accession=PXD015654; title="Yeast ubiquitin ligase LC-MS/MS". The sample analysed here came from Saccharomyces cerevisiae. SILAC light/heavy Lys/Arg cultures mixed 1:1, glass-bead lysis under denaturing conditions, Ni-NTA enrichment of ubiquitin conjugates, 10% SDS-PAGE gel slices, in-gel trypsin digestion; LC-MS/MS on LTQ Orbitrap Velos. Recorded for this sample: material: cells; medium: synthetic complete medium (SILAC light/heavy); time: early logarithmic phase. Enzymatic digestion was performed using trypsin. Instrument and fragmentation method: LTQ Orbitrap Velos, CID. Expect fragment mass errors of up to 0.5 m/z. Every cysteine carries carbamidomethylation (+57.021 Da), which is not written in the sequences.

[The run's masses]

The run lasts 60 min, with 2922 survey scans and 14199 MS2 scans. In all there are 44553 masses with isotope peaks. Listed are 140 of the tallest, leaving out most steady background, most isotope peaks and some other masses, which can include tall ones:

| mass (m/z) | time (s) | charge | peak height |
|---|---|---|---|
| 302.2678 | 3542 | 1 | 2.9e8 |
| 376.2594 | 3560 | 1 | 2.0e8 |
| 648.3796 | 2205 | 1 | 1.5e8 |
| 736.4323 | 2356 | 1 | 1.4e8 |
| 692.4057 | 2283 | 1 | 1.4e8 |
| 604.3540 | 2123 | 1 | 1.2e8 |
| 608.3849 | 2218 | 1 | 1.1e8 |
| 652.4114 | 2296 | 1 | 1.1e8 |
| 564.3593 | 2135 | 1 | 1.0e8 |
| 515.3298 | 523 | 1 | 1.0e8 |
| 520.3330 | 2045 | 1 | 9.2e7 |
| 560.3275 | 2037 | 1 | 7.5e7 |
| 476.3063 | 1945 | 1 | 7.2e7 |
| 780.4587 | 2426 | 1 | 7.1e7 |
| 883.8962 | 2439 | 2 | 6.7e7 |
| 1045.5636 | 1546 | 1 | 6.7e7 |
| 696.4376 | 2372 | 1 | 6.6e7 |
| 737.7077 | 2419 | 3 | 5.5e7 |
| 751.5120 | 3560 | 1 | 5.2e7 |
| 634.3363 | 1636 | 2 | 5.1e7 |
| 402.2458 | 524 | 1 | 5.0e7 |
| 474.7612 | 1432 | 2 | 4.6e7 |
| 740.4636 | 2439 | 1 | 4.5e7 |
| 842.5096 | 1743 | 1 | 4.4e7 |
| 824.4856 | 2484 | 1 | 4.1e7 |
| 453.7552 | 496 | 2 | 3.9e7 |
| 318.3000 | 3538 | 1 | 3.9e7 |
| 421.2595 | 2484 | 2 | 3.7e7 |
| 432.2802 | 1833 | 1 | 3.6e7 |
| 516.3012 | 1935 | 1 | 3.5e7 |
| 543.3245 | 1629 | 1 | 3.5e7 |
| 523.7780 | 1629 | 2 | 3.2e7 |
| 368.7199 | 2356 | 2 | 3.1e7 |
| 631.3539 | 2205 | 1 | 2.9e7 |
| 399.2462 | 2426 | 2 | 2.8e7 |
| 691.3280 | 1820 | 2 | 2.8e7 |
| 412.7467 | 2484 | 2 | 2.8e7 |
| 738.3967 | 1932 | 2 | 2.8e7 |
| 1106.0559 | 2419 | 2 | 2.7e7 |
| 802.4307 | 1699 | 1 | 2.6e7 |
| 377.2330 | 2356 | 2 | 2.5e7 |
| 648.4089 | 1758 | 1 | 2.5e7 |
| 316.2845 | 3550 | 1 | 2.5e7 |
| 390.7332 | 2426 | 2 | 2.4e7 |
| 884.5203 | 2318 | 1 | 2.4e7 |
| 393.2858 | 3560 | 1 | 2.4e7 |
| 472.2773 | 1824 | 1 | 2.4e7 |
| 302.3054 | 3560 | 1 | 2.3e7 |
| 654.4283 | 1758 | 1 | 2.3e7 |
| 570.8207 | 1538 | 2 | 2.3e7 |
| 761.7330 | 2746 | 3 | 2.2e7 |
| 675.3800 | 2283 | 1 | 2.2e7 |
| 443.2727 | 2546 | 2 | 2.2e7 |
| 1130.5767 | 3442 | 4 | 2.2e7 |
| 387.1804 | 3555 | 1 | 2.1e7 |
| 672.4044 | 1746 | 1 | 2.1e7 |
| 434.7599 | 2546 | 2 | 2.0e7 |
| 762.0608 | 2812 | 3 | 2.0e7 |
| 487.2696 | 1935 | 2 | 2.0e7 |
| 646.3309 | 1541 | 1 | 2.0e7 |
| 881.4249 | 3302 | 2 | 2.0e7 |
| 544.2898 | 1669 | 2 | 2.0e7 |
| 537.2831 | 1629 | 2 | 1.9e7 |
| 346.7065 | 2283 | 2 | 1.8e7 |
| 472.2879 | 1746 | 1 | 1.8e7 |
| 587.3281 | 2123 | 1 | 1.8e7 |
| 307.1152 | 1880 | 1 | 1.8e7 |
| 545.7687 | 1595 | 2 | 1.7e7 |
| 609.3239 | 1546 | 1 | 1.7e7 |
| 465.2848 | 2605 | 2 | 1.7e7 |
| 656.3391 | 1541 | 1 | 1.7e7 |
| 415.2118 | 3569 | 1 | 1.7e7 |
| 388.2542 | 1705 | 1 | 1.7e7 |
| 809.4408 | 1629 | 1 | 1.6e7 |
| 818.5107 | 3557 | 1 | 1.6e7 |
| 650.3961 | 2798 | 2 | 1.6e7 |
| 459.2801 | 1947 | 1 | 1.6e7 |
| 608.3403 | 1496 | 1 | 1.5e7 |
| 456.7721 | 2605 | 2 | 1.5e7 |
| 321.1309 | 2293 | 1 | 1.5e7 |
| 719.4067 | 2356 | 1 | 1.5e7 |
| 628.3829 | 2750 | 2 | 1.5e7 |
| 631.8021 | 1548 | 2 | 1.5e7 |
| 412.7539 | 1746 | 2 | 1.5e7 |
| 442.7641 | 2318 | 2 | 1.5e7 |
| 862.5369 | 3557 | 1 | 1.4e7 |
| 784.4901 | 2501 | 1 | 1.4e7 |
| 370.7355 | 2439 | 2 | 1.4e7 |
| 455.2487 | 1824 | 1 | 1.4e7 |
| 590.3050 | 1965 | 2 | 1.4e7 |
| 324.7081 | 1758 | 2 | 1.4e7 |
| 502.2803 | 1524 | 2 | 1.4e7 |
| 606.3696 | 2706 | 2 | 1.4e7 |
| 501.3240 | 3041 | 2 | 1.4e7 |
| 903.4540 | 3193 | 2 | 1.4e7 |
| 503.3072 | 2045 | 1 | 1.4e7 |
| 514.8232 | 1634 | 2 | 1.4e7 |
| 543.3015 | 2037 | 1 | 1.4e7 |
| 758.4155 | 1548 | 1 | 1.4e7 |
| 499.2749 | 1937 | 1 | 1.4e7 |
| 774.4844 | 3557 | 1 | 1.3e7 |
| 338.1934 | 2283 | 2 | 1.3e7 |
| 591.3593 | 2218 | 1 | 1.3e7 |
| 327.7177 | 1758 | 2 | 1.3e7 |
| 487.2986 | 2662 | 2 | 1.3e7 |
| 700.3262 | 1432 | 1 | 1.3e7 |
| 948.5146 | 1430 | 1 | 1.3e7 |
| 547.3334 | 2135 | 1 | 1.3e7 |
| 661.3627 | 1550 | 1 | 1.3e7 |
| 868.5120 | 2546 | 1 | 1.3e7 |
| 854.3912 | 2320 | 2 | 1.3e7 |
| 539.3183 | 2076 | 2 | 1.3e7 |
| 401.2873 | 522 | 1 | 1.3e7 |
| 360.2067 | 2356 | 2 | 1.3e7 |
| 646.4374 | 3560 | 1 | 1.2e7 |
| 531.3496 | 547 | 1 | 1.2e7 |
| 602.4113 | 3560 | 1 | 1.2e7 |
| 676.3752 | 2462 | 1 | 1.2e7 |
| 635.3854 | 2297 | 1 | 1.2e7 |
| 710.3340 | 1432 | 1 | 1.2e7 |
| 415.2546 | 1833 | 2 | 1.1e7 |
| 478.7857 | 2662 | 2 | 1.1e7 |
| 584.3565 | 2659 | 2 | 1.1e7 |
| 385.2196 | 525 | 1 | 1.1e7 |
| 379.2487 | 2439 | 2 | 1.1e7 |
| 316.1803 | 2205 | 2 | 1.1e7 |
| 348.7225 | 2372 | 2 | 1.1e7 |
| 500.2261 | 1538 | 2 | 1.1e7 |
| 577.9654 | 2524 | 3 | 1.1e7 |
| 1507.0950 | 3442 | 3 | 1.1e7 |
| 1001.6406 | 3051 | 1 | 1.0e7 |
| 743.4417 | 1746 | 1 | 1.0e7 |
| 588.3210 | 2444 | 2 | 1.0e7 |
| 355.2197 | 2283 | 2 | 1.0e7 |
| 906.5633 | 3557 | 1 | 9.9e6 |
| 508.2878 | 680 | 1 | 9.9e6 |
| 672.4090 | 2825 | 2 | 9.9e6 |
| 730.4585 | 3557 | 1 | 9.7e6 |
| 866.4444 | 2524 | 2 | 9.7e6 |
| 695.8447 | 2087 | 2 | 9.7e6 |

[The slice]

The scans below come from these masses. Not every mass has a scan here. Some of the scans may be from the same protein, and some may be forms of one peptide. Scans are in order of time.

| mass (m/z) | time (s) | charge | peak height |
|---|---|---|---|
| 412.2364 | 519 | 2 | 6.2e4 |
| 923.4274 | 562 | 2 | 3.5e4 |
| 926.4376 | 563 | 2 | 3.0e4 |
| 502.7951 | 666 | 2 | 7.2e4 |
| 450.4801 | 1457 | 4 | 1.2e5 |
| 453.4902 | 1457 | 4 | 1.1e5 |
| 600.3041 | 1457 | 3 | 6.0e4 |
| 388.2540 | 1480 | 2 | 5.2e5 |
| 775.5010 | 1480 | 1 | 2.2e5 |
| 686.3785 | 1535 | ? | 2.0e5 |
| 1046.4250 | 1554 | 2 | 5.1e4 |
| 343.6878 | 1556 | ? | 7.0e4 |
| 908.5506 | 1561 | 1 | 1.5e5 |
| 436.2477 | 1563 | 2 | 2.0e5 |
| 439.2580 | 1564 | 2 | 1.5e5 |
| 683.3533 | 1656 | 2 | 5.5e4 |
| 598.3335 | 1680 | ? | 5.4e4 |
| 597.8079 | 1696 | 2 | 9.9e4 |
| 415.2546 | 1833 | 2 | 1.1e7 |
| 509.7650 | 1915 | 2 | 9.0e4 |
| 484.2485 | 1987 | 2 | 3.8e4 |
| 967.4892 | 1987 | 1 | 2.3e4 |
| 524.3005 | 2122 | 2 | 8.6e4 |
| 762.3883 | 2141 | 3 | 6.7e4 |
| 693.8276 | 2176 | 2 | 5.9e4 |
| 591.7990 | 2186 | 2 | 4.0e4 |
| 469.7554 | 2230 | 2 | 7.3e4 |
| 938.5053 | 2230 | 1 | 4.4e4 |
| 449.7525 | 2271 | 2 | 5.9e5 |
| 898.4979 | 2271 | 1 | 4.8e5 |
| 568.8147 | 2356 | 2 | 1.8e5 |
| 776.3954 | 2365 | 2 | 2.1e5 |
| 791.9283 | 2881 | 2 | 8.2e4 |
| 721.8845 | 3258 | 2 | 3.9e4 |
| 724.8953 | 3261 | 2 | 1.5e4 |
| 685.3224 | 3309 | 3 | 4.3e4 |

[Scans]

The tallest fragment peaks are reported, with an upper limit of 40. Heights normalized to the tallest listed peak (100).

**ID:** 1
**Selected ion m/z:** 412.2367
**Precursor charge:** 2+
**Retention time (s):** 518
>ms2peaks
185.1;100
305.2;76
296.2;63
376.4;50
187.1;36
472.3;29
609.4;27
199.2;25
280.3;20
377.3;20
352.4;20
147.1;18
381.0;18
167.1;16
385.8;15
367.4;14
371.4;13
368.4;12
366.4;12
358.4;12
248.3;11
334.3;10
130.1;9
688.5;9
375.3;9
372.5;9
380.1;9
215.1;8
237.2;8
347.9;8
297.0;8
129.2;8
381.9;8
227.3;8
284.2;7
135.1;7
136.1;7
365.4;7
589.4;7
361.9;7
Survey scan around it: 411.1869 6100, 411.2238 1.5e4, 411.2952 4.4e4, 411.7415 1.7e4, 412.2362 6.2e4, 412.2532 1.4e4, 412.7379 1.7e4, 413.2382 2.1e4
Leading candidate: TIHTSVR(+10) (0.99)
Fragment assignments: 185.1 is y1, 305.2 is y5^2, 187.1 is a2, 472.3 is y4, 609.4 is y5, 352.4 is b3, 167.1 is y1-H2O, 371.4 is y3, 334.3 is b3-H2O, 215.1 is b2, 227.3 is b4^2, 284.2 is y2, 361.9 is y6^2

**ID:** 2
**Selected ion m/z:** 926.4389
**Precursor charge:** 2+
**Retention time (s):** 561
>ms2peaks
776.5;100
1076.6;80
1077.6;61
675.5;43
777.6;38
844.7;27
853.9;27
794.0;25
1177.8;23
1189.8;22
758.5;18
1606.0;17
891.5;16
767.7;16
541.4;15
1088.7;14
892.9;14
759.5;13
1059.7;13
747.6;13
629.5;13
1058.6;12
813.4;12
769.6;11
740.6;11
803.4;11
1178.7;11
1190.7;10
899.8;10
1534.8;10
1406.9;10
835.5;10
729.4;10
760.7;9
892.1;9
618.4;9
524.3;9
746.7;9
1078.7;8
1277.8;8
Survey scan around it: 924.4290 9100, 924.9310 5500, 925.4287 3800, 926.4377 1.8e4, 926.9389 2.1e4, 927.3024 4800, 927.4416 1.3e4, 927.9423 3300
Leading candidate: K(+6)PENAETPSQTSQEATQ (0.85)
Fragment assignments: 776.5 is b7, 1076.6 is y10, 1077.6 is y10 13C, 675.5 is b6, 777.6 is b7 13C, 1177.8 is y11, 1189.8 is b11, 758.5 is b7-H2O, 767.7 is b14^2, 1088.7 is b10, 1059.7 is y10-NH3, 1058.6 is y10-H2O, 1178.7 is y11 13C, 1190.7 is b11 13C

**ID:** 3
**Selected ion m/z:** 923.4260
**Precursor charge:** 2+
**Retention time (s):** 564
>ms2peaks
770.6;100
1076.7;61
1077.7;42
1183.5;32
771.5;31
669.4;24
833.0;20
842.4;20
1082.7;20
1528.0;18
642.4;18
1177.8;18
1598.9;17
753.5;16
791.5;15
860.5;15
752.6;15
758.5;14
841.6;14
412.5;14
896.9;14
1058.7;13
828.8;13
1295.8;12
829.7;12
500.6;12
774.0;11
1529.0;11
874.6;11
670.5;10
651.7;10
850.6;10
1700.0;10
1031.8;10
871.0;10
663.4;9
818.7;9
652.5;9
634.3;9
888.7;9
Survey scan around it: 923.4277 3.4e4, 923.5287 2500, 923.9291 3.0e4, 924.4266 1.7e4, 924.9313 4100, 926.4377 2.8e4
Against scan 2, this peptide measures about 6.03 Da lighter. The peaks in common include scan 2's y10 and y11. Moved by the same mass: scan 2's b6 to 669.4, b7 to 770.6, b10 to 1082.7, b11 to 1183.5.
Leading candidate: KPENAETPSQTSQEATQ (0.90)
Fragment assignments: 770.6 is b7, 1076.7 is y10, 1077.7 is y10 13C, 1183.5 is b11, 771.5 is b7 13C, 669.4 is b6, 1082.7 is b10, 1528.0 is b14, 1177.8 is y11, 1598.9 is b15, 753.5 is b7-NH3, 752.6 is b7-H2O, 1058.7 is y10-H2O, 1529.0 is b14 13C, 874.6 is y8-H2O, 670.5 is b6 13C, 651.7 is b6-H2O, 850.6 is b8-NH3 or b16^2, 1700.0 is b16, 663.4 is y6

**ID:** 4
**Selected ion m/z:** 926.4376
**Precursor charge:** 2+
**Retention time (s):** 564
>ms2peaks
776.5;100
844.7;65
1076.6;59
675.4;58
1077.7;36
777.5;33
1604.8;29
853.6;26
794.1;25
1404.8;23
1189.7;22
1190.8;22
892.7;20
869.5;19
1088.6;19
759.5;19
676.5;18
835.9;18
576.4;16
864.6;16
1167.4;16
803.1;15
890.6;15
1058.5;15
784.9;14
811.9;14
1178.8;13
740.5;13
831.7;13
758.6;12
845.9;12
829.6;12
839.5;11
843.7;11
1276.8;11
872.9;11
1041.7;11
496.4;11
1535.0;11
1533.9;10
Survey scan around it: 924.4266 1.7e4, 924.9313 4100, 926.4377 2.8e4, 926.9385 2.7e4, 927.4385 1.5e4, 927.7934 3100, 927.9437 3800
Same precursor as scan 2 and at about the same time. Shared peaks include that scan's b6, b7, b10, b11 and y10.
Leading candidate: K(+6)PENAETPSQTSQEATQ (0.99)
Fragment assignments: 776.5 is b7, 844.7 is b16-H2O^2, 1076.6 is y10, 675.4 is b6, 1077.7 is y10 13C, 777.5 is b7 13C, 1604.8 is b15, 853.6 is b16^2, 1404.8 is b13, 1189.7 is b11, 1088.6 is b10, 759.5 is b7-NH3, 676.5 is b6 13C, 576.4 is y5, 803.1 is b15^2, 1058.5 is y10-H2O, 758.6 is b7-H2O or b14-H2O^2, 1276.8 is b12, 1535.0 is b14 13C, 1533.9 is b14

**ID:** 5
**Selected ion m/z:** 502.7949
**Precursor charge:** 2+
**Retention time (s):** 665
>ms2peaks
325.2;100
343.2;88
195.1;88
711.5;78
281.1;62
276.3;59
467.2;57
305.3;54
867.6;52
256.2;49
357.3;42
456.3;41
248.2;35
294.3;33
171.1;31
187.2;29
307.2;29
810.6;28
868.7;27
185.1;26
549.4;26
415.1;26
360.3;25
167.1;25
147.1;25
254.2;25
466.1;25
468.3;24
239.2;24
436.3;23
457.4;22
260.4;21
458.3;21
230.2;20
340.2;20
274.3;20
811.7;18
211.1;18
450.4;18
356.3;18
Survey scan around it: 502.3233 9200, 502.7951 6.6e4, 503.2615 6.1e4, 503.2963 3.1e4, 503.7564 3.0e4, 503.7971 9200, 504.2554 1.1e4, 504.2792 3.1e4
Leading candidate: HGVAAITTTK(+6) (0.99)
Fragment assignments: 195.1 is b2, 711.5 is y7, 276.3 is b3-H2O, 867.6 is y9, 456.3 is y4, 294.3 is b3, 810.6 is y8, 868.7 is y9 13C, 549.4 is b6, 167.1 is a2, 254.2 is y2, 436.3 is b5, 811.7 is y8 13C, 356.3 is y7^2

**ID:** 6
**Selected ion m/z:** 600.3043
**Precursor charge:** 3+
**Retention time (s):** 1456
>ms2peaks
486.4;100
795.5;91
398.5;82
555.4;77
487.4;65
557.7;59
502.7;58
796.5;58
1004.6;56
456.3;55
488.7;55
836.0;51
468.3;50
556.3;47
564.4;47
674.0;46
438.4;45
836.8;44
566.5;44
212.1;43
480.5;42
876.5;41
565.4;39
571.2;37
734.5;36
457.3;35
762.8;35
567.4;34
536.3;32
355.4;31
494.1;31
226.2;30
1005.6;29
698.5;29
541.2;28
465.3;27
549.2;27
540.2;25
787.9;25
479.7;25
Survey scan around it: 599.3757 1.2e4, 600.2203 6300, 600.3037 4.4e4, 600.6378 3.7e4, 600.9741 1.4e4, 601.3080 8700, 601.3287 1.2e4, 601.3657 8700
Leading candidate: KPNLHGYGHPNPPNEK (0.90)
Fragment assignments: 795.5 is y7, 502.7 is b9^2, 796.5 is y7 13C, 1004.6 is b9, 836.0 is y15^2, 674.0 is y12^2, 762.8 is b14^2, 226.2 is b2, 1005.6 is b9 13C, 698.5 is y6, 787.9 is y14^2

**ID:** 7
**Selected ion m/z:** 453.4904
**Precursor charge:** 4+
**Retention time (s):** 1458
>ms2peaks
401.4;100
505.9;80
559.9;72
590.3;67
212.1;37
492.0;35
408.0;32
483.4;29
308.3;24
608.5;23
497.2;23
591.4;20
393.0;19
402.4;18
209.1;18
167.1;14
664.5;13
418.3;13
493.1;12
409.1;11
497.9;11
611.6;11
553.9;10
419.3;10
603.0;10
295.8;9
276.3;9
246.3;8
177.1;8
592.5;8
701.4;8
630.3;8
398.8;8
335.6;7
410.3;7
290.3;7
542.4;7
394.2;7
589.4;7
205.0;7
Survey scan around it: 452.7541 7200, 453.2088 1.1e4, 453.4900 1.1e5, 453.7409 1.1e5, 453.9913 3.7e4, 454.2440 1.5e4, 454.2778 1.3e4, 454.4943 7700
Leading candidate: K(+6)PNLHGYGHPNPPNEK(+6) (0.80)
Fragment assignments: 401.4 is y7^2, 505.9 is b9^2, 559.9 is y15^3, 590.3 is y5, 408.0 is b11^3, 608.5 is y11^2, 591.4 is y5 13C, 611.6 is b11^2, 295.8 is y5^2

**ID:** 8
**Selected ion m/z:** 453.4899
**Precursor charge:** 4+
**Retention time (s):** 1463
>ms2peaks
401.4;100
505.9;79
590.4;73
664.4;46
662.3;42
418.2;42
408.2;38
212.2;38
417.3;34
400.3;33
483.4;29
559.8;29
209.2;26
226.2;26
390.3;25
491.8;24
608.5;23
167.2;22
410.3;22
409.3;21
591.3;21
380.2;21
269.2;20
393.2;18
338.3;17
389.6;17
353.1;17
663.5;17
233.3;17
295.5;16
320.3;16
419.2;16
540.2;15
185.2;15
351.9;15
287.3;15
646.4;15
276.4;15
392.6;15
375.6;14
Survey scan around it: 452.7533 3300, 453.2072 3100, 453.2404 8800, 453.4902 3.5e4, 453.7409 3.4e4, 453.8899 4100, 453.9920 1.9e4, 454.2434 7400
Leading candidate: K(+6)PNLHGYGHPNPPNEK(+6) (0.40)
Fragment assignments: 401.4 is y7^2, 505.9 is b9^2, 590.4 is y5, 408.2 is b11^3, 559.8 is y15^3, 608.5 is y11^2, 591.3 is y5 13C

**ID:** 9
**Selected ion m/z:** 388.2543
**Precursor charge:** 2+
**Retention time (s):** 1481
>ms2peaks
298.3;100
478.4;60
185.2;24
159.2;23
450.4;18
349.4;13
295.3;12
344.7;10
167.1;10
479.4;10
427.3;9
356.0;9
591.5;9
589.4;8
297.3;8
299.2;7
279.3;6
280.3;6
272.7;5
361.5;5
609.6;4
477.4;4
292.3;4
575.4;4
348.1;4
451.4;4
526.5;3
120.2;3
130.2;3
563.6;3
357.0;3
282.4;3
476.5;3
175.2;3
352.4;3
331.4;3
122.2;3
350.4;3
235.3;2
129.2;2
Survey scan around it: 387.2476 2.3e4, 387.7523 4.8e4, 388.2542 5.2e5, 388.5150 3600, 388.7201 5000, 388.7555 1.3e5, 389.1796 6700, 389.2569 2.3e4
Leading candidate: IALPVEK(+6) (0.95)
Fragment assignments: 298.3 is b3, 478.4 is y4, 185.2 is b2, 167.1 is b2-H2O, 479.4 is y4 13C, 591.5 is y5, 282.4 is y2

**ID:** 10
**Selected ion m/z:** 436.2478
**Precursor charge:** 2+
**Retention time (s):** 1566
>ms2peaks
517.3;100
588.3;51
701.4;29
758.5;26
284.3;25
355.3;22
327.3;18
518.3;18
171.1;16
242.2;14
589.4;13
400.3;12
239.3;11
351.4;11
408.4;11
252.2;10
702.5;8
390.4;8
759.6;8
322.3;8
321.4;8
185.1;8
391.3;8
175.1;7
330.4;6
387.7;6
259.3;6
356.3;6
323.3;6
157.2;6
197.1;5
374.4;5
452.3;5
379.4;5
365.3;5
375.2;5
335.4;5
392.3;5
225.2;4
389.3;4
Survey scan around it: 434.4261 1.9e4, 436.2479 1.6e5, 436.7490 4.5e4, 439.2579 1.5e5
Leading candidate: LGLAPEGSK (0.99)
Fragment assignments: 517.3 is y5, 588.3 is y6, 701.4 is y7, 758.5 is y8, 284.3 is b3, 355.3 is b4, 518.3 is y5 13C, 171.1 is b2, 589.4 is y6 13C, 351.4 is y7^2, 702.5 is y7 13C, 759.6 is y8 13C, 259.3 is y5^2, 356.3 is b4 13C, 452.3 is b5

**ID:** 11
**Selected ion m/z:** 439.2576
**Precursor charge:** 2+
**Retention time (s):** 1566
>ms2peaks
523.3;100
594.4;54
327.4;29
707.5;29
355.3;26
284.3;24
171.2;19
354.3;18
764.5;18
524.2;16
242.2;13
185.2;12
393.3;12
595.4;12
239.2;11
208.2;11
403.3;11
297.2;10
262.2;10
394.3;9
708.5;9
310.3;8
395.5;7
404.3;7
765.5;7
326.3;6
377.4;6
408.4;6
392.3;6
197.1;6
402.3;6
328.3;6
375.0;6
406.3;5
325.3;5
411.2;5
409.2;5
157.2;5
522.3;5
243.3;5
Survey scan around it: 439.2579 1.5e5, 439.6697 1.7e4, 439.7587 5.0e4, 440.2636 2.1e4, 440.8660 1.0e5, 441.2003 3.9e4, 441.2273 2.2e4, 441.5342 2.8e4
Compared with scan 10, this peptide measures about 6.02 Da heavier. Recurring here: scan 10's b2, b3 and b4. Moved by the same mass, divided by the ion's charge: that scan's y5 to 523.3, y5^2 to 262.2, y6 to 594.4, y7 to 707.5, y7^2 to 354.3.
Leading candidate: LGLAPEGSK(+6) (0.99)
Fragment assignments: 523.3 is y5, 594.4 is y6, 707.5 is y7, 355.3 is b4, 284.3 is b3, 171.2 is b2, 354.3 is y7^2, 764.5 is y8, 524.2 is y5 13C, 595.4 is y6 13C, 297.2 is y3, 262.2 is y5^2, 708.5 is y7 13C, 765.5 is y8 13C

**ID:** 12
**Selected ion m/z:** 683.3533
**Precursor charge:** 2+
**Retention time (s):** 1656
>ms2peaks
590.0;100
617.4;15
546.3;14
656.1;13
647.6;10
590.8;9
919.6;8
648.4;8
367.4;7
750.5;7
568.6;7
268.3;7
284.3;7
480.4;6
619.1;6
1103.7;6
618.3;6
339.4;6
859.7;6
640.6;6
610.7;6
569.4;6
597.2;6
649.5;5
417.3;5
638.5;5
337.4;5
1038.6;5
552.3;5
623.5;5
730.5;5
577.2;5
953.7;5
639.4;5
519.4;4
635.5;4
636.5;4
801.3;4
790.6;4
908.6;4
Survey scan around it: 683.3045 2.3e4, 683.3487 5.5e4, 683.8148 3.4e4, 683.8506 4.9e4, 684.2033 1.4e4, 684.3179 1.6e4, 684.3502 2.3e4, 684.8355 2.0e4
Leading candidate: VYAIEATCHAPK(+6) (0.55)
Fragment assignments: 647.6 is b6, 919.6 is y8, 1103.7 is y10, 730.5 is b7-H2O, 790.6 is y7, 908.6 is b8

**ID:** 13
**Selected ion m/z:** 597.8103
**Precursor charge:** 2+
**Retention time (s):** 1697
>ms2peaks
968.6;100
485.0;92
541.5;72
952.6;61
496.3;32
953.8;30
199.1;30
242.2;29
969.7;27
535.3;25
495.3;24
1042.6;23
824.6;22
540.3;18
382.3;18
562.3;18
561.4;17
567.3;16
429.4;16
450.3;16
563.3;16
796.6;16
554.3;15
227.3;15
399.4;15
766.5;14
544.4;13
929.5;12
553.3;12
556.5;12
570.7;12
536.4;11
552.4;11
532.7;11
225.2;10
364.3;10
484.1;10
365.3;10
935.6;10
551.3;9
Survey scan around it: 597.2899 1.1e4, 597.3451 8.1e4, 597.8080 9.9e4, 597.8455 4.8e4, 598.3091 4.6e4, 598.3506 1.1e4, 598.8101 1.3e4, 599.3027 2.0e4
Leading candidate: IIGDHDDYIK(+6) (0.99)
Fragment assignments: 968.6 is y8, 485.0 is y8^2, 541.5 is y9^2, 969.7 is y8 13C, 1042.6 is b9, 429.4 is y3, 796.6 is y6, 227.3 is b2, 399.4 is b4, 766.5 is b7, 544.4 is y4, 929.5 is b8

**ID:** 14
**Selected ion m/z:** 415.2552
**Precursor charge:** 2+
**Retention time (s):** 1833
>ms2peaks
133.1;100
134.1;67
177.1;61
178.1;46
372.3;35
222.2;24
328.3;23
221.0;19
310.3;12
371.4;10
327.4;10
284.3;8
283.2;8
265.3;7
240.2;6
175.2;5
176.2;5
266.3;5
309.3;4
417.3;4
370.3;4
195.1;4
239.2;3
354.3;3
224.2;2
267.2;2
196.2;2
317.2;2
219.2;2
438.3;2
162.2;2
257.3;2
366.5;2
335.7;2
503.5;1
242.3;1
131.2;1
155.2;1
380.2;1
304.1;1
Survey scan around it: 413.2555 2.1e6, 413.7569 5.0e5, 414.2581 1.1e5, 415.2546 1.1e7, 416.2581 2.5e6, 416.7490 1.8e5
Leading candidate: no confident match

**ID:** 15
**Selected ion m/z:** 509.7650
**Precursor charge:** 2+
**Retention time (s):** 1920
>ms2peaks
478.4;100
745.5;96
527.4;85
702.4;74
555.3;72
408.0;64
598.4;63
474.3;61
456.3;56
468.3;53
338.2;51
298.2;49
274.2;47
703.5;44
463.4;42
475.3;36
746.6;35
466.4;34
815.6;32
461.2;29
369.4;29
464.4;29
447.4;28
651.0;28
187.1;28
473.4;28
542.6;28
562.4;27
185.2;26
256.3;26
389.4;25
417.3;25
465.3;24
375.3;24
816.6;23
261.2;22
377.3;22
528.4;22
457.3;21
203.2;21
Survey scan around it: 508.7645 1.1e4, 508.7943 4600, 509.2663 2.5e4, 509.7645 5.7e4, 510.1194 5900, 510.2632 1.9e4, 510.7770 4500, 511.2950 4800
Leading candidate: GESFAASIAR(+10) (0.99)
Fragment assignments: 745.5 is y7, 527.4 is y5, 598.4 is y6, 474.3 is b5-H2O, 456.3 is y4, 274.2 is b3, 746.6 is y7 13C, 369.4 is y3, 187.1 is b2, 185.2 is y1, 256.3 is y2, 528.4 is y5 13C, 457.3 is y4 13C

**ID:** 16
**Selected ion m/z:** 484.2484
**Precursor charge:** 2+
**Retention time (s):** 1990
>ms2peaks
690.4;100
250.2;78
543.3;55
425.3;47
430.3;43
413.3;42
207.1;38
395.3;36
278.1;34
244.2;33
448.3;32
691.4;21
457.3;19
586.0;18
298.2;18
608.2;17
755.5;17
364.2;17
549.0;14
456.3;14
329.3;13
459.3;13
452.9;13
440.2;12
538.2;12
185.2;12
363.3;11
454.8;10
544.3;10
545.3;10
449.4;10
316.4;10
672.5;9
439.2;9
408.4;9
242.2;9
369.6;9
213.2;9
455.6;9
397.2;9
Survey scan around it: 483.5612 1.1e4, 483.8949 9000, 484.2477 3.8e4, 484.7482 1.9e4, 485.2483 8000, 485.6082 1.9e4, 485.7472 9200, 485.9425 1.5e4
Leading candidate: NYFLTSGR(+10) (0.99)
Fragment assignments: 690.4 is y6, 250.2 is a2, 543.3 is y5, 425.3 is b3, 430.3 is y4, 278.1 is b2, 691.4 is y6 13C, 329.3 is y3, 538.2 is b4, 185.2 is y1, 544.3 is y5 13C, 242.2 is y2, 397.2 is a3

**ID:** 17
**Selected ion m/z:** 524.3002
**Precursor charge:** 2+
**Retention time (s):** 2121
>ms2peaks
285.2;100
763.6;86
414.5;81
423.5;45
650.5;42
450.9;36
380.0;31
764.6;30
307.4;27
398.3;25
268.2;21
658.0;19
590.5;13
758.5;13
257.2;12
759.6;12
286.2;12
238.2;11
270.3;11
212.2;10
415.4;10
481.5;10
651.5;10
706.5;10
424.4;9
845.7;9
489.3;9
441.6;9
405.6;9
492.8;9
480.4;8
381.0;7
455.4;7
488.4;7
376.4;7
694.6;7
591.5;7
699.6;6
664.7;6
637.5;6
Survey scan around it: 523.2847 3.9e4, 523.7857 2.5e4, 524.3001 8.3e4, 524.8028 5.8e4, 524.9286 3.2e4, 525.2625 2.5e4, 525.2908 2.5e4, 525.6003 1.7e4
Leading candidate: FHLTIEGPK(+6) (0.99)
Fragment assignments: 285.2 is b2, 763.6 is y7, 650.5 is y6, 450.9 is y8^2, 764.6 is y7 13C, 307.4 is y3, 398.3 is b3, 268.2 is b2-NH3, 257.2 is a2, 651.5 is y6 13C

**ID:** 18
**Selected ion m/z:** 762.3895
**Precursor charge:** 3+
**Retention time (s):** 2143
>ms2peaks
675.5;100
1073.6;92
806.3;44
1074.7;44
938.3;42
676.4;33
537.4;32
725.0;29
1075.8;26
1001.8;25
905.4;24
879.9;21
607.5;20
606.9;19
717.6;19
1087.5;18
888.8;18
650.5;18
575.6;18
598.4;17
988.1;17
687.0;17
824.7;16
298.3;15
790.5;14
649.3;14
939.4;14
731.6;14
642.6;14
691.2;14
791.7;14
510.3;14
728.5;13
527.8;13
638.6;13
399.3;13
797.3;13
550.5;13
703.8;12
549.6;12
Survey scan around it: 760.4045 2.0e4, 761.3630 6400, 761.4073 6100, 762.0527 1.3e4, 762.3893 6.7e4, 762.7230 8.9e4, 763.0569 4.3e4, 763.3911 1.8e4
Leading candidate: IPTVVQDK(+6)NPNPADDPDFYK(+6) (0.90)
Fragment assignments: 675.5 is y5, 1073.6 is y9, 806.3 is b15^2, 1074.7 is y9 13C, 938.3 is y16^2, 676.4 is y5 13C, 537.4 is y9^2, 725.0 is y19^3, 1001.8 is b9, 905.4 is y7, 606.9 is b11^2, 888.8 is y15^2, 824.7 is y14^2, 298.3 is y2-H2O, 790.5 is y6, 691.2 is b13^2, 510.3 is b5, 638.6 is b6

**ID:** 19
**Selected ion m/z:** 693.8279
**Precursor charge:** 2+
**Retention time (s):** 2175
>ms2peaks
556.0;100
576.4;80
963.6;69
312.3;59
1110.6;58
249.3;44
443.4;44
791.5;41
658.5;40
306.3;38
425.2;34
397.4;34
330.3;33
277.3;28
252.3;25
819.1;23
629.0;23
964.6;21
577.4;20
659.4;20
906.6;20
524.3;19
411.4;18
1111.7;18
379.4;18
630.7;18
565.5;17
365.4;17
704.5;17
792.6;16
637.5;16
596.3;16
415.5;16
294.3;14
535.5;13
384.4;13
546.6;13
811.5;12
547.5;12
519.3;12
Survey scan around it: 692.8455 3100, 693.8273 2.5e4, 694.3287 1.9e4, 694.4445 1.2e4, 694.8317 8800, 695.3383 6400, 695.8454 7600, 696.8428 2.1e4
Leading candidate: LYFGDSQGNVMR (0.99)
Fragment assignments: 556.0 is y10^2, 576.4 is y5, 963.6 is y9, 1110.6 is y10, 249.3 is a2, 791.5 is y7, 306.3 is y2, 277.3 is b2, 964.6 is y9 13C, 577.4 is y5 13C, 906.6 is y8, 1111.7 is y10 13C, 704.5 is y6, 792.6 is y7 13C, 637.5 is y11^2, 596.3 is b5, 811.5 is b7, 519.3 is y4

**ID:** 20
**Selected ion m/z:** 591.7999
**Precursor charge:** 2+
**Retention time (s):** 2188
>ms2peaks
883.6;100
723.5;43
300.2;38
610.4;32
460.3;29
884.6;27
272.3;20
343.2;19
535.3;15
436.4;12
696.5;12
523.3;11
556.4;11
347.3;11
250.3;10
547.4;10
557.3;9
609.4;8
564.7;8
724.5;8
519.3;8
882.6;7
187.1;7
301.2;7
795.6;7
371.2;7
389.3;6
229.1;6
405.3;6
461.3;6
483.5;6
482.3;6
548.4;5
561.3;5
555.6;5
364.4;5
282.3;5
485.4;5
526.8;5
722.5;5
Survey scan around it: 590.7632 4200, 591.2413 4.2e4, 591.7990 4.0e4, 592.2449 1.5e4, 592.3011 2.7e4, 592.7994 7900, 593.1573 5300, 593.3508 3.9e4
Leading candidate: LWCLSSGPEK(+6) (0.99)
Fragment assignments: 883.6 is y8, 723.5 is y7, 300.2 is b2, 610.4 is y6, 460.3 is b3, 884.6 is y8 13C, 272.3 is a2, 535.3 is y9^2, 436.4 is y4, 523.3 is y5, 724.5 is y7 13C, 461.3 is b3 13C

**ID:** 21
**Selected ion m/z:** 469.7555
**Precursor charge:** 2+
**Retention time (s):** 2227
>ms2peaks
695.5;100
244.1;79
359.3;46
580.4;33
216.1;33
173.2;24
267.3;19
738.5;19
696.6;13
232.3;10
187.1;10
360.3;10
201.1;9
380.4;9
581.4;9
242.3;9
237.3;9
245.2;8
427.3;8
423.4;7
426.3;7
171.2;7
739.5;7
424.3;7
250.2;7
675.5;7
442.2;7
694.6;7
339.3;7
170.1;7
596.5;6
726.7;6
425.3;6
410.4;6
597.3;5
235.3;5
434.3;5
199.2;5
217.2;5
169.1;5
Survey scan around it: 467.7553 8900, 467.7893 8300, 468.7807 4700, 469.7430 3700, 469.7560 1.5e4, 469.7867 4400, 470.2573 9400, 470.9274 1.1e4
Leading candidate: GWDLSINK(+6) (0.95)
Fragment assignments: 695.5 is y6, 244.1 is b2, 359.3 is b3, 580.4 is y5, 216.1 is a2, 267.3 is y2, 696.6 is y6 13C, 360.3 is b3 13C, 380.4 is y3, 581.4 is y5 13C, 250.2 is y2-NH3

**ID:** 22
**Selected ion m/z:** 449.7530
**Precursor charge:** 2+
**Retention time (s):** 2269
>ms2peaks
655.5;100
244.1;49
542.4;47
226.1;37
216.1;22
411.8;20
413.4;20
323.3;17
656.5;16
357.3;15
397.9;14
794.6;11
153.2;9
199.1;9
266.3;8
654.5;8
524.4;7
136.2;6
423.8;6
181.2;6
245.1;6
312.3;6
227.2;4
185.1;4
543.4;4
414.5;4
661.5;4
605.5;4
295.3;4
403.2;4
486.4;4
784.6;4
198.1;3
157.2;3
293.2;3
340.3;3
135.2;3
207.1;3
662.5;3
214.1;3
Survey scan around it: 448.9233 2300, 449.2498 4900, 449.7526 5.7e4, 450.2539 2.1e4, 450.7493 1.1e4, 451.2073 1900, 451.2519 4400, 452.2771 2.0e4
Leading candidate: ENGIQLPK (0.90)
Fragment assignments: 655.5 is y6, 244.1 is b2 or y2, 542.4 is b5, 226.1 is b2-H2O or y2-H2O, 216.1 is a2, 656.5 is y6 13C, 357.3 is y3, 524.4 is b5-H2O, 543.4 is b5 13C, 340.3 is y3-NH3

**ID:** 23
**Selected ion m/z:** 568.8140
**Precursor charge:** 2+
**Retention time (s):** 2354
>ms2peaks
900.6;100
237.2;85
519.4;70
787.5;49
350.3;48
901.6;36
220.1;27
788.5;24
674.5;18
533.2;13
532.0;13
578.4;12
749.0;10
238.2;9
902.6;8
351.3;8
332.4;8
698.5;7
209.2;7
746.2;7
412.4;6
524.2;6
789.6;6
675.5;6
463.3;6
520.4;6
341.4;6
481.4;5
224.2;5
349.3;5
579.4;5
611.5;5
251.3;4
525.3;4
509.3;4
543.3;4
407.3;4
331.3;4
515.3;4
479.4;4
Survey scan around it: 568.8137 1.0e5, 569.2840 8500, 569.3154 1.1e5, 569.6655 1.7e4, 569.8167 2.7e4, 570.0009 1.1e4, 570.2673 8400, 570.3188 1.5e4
Leading candidate: VHLIDFGMAK(+6) (0.99)
Fragment assignments: 900.6 is y8, 237.2 is b2, 519.4 is y9^2, 787.5 is y7, 350.3 is b3, 901.6 is y8 13C, 788.5 is y7 13C, 674.5 is y6, 578.4 is b5, 351.3 is b3 13C, 332.4 is b3-H2O, 209.2 is a2, 412.4 is y4, 675.5 is y6 13C, 463.3 is b4, 224.2 is y2, 579.4 is b5 13C

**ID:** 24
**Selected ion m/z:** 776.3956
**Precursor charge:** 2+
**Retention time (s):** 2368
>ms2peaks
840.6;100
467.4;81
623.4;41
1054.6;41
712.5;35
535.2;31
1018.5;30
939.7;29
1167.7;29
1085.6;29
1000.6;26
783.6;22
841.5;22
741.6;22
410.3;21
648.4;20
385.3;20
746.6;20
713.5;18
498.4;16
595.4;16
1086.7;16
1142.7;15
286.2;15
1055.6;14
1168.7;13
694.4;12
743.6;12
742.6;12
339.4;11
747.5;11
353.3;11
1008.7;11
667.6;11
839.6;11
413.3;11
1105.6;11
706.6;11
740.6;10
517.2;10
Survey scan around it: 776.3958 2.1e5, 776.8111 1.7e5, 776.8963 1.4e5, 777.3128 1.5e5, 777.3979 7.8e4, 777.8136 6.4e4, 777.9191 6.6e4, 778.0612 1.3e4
Leading candidate: GDLVLDVGCGVGGPAR(+10) (0.99)
Fragment assignments: 840.6 is y9, 467.4 is y5, 623.4 is y7, 1054.6 is y11, 712.5 is b7, 939.7 is y10, 1167.7 is y12, 1085.6 is b11, 783.6 is y8, 841.5 is y9 13C, 741.6 is a8, 410.3 is y4, 385.3 is b4, 713.5 is b7 13C, 498.4 is b5, 595.4 is b6-H2O, 1086.7 is b11 13C, 1142.7 is b12, 286.2 is b3, 1055.6 is y11 13C, 1168.7 is y12 13C, 353.3 is y3

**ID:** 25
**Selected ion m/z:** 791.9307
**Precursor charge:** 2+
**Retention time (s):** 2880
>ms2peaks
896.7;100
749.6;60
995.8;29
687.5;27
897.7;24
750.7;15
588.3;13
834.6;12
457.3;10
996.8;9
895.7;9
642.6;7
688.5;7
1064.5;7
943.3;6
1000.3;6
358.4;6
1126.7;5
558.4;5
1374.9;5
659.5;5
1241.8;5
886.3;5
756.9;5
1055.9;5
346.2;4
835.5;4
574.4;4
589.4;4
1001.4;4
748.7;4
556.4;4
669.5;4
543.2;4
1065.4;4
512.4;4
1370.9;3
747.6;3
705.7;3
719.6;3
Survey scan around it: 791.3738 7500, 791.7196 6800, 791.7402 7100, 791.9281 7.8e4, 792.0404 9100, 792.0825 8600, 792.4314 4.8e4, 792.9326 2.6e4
Leading candidate: VLEDMVFPTEIVGK(+6) (0.90)
Fragment assignments: 896.7 is y8, 749.6 is y7, 995.8 is y9, 687.5 is b6, 897.7 is y8 13C, 750.7 is y7 13C, 588.3 is b5, 834.6 is b7, 457.3 is b4, 996.8 is y9 13C, 688.5 is b6 13C, 1126.7 is y10, 659.5 is a6, 1241.8 is y11, 835.5 is b7 13C, 589.4 is b5 13C, 669.5 is b6-H2O, 1370.9 is y12

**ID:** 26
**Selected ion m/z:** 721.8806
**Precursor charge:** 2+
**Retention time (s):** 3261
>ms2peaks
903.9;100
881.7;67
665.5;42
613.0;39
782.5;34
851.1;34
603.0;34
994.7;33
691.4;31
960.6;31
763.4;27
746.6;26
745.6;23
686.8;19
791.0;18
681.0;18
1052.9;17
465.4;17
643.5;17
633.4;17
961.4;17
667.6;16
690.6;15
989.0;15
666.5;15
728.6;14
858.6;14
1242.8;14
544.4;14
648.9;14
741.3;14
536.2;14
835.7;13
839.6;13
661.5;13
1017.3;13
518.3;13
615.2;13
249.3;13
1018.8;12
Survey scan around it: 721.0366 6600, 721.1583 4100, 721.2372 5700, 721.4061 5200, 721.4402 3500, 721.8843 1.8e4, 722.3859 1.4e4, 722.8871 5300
Leading candidate: AETFLVDYLMLK (0.99)
Fragment assignments: 881.7 is y7, 613.0 is y10-H2O^2, 782.5 is y6, 994.7 is y8, 686.8 is y11^2, 643.5 is b6-H2O, 667.6 is y5, 1242.8 is y10, 544.4 is b5-H2O, 661.5 is b6

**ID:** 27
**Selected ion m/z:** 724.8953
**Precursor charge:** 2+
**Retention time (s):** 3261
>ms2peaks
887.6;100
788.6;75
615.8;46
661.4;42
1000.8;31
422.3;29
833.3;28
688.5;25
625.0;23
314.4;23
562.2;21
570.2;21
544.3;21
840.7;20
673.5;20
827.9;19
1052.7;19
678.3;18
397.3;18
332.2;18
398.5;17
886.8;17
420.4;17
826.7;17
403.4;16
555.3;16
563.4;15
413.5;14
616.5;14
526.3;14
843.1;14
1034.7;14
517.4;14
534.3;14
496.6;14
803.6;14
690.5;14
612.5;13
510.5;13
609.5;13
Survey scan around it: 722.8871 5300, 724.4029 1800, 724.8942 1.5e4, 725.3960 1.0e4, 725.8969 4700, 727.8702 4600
Relative to scan 26, this peptide measures about 6.03 Da heavier. Recurring here: that scan's b6. Moved by the same mass: scan 26's y5 to 673.5, y6 to 788.6, y7 to 887.6, y8 to 1000.8.
Leading candidate: AETFLVDYLMLK(+6) (0.99)
Fragment assignments: 887.6 is y7, 788.6 is y6, 661.4 is b6, 1000.8 is y8, 625.0 is y10^2, 544.3 is b5-H2O, 673.5 is y5, 1052.7 is b9, 397.3 is y3, 1034.7 is b9-H2O, 534.3 is a5, 510.5 is y4

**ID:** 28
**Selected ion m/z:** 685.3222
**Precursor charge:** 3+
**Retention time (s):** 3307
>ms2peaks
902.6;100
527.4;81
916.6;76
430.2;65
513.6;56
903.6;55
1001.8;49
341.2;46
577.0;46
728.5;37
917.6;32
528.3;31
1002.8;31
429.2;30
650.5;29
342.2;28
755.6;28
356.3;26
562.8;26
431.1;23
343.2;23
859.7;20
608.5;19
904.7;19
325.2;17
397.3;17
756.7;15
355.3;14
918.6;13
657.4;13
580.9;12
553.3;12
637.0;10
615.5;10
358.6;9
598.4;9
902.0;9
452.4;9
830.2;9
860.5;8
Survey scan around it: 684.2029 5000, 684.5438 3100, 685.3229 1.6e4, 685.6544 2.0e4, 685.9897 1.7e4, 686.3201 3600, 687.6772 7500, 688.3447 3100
Leading candidate: R(+10)DDMEAMGHVFFYFLR(+10) (0.99)
Fragment assignments: 902.6 is y6, 527.4 is b9^2, 916.6 is b8, 903.6 is y6 13C, 1001.8 is y7, 577.0 is b10^2, 728.5 is b6, 917.6 is b8 13C, 1002.8 is y7 13C, 650.5 is b11^2, 755.6 is y5, 608.5 is y4, 397.3 is b3, 756.7 is y5 13C, 657.4 is b5, 598.4 is y9^2

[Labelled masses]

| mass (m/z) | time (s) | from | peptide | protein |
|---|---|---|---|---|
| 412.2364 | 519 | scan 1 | TIHTSVR(+10) | VMA1 |
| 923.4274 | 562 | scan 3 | KPENAETPSQTSQEATQ | ERG6 |
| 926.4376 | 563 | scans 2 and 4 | K(+6)PENAETPSQTSQEATQ | ERG6 |
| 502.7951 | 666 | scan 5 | HGVAAITTTK(+6) | ARO4 |
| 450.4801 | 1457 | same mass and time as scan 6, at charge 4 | KPNLHGYGHPNPPNEK | YCK2 (or a close relative) |
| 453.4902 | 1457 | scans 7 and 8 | K(+6)PNLHGYGHPNPPNEK(+6) (uncertain) | YCK2 (or a close relative), if the peptide is right |
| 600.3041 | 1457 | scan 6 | KPNLHGYGHPNPPNEK | YCK2 (or a close relative) |
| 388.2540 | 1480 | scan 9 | IALPVEK(+6) | CPS1 |
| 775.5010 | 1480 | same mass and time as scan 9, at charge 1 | IALPVEK(+6) | CPS1 |
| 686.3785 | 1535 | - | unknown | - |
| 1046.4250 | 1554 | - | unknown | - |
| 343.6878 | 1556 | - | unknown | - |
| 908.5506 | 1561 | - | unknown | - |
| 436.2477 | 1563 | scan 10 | LGLAPEGSK | ERG6 |
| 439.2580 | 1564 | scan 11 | LGLAPEGSK(+6) | ERG6 |
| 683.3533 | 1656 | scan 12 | VYAIEATCHAPK(+6) (uncertain) | ERG6, if the peptide is right |
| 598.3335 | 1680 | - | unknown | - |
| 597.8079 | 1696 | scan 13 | IIGDHDDYIK(+6) | DUF1 |
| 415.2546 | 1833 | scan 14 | likely an ethoxylated polymer, in a series 44.026 Da apart in neutral mass | - |
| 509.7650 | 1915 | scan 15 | GESFAASIAR(+10) | ERG6 |
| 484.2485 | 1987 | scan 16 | NYFLTSGR(+10) | DUF1 |
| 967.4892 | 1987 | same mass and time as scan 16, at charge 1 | NYFLTSGR(+10) | DUF1 |
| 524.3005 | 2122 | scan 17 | FHLTIEGPK(+6) | VMA1 |
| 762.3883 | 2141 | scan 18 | IPTVVQDK(+6)NPNPADDPDFYK(+6) | CPS1 |
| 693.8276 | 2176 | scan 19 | LYFGDSQGNVMR | DUF1 |
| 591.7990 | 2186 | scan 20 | LWCLSSGPEK(+6) | DUF1 |
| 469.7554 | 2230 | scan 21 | GWDLSINK(+6) | YCK2 |
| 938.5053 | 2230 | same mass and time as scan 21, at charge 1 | GWDLSINK(+6) | YCK2 |
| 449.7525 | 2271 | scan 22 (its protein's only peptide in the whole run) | ENGIQLPK | CLB2 (rests on one peptide) |
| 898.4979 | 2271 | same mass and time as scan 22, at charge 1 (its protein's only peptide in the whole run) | ENGIQLPK | CLB2 (rests on one peptide) |
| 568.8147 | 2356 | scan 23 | VHLIDFGMAK(+6) | YCK2 |
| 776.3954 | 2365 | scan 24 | GDLVLDVGCGVGGPAR(+10) | ERG6 |
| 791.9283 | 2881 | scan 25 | VLEDMVFPTEIVGK(+6) | RPS7B |
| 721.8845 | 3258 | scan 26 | AETFLVDYLMLK | MDH3 |
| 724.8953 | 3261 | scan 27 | AETFLVDYLMLK(+6) | MDH3 |
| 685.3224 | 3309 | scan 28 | R(+10)DDMEAMGHVFFYFLR(+10) | YCK2 |

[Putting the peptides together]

- Scans 1 and 17: 2 peptides of V-type proton ATPase catalytic subunit A (VMA1, P17255). These scans cover residues 481-489 and 624-630 of its 1071 residues.
- Scans 2, 3, 4, 10, 11, 15 and 24: 4 peptides of Sterol 24-C-methyltransferase ERG6 (ERG6, P25087). These scans cover residues 97-106, 120-135, 327-335 and 367-383 of its 383 residues. Scan 12 may belong here too.
- Scans 6, 21, 23 and 28: 4 peptides of Casein kinase I homolog 2 (YCK2, P23292). These scans cover residues 214-223, 262-277 and 367-390 of its 546 residues. 1 of the peptides could also come from a close relative. Scans 7 and 8 may belong here too.
- Scans 9 and 18: 2 peptides of Carboxypeptidase S (CPS1, P27614). These scans cover residues 2-8 and 100-119 of its 576 residues.
- Scans 13, 16, 19 and 20: 4 peptides of DUB-associated factor 1 (DUF1, Q99247). These scans cover residues 38-45, 126-135, 189-198 and 334-345 of its 1116 residues.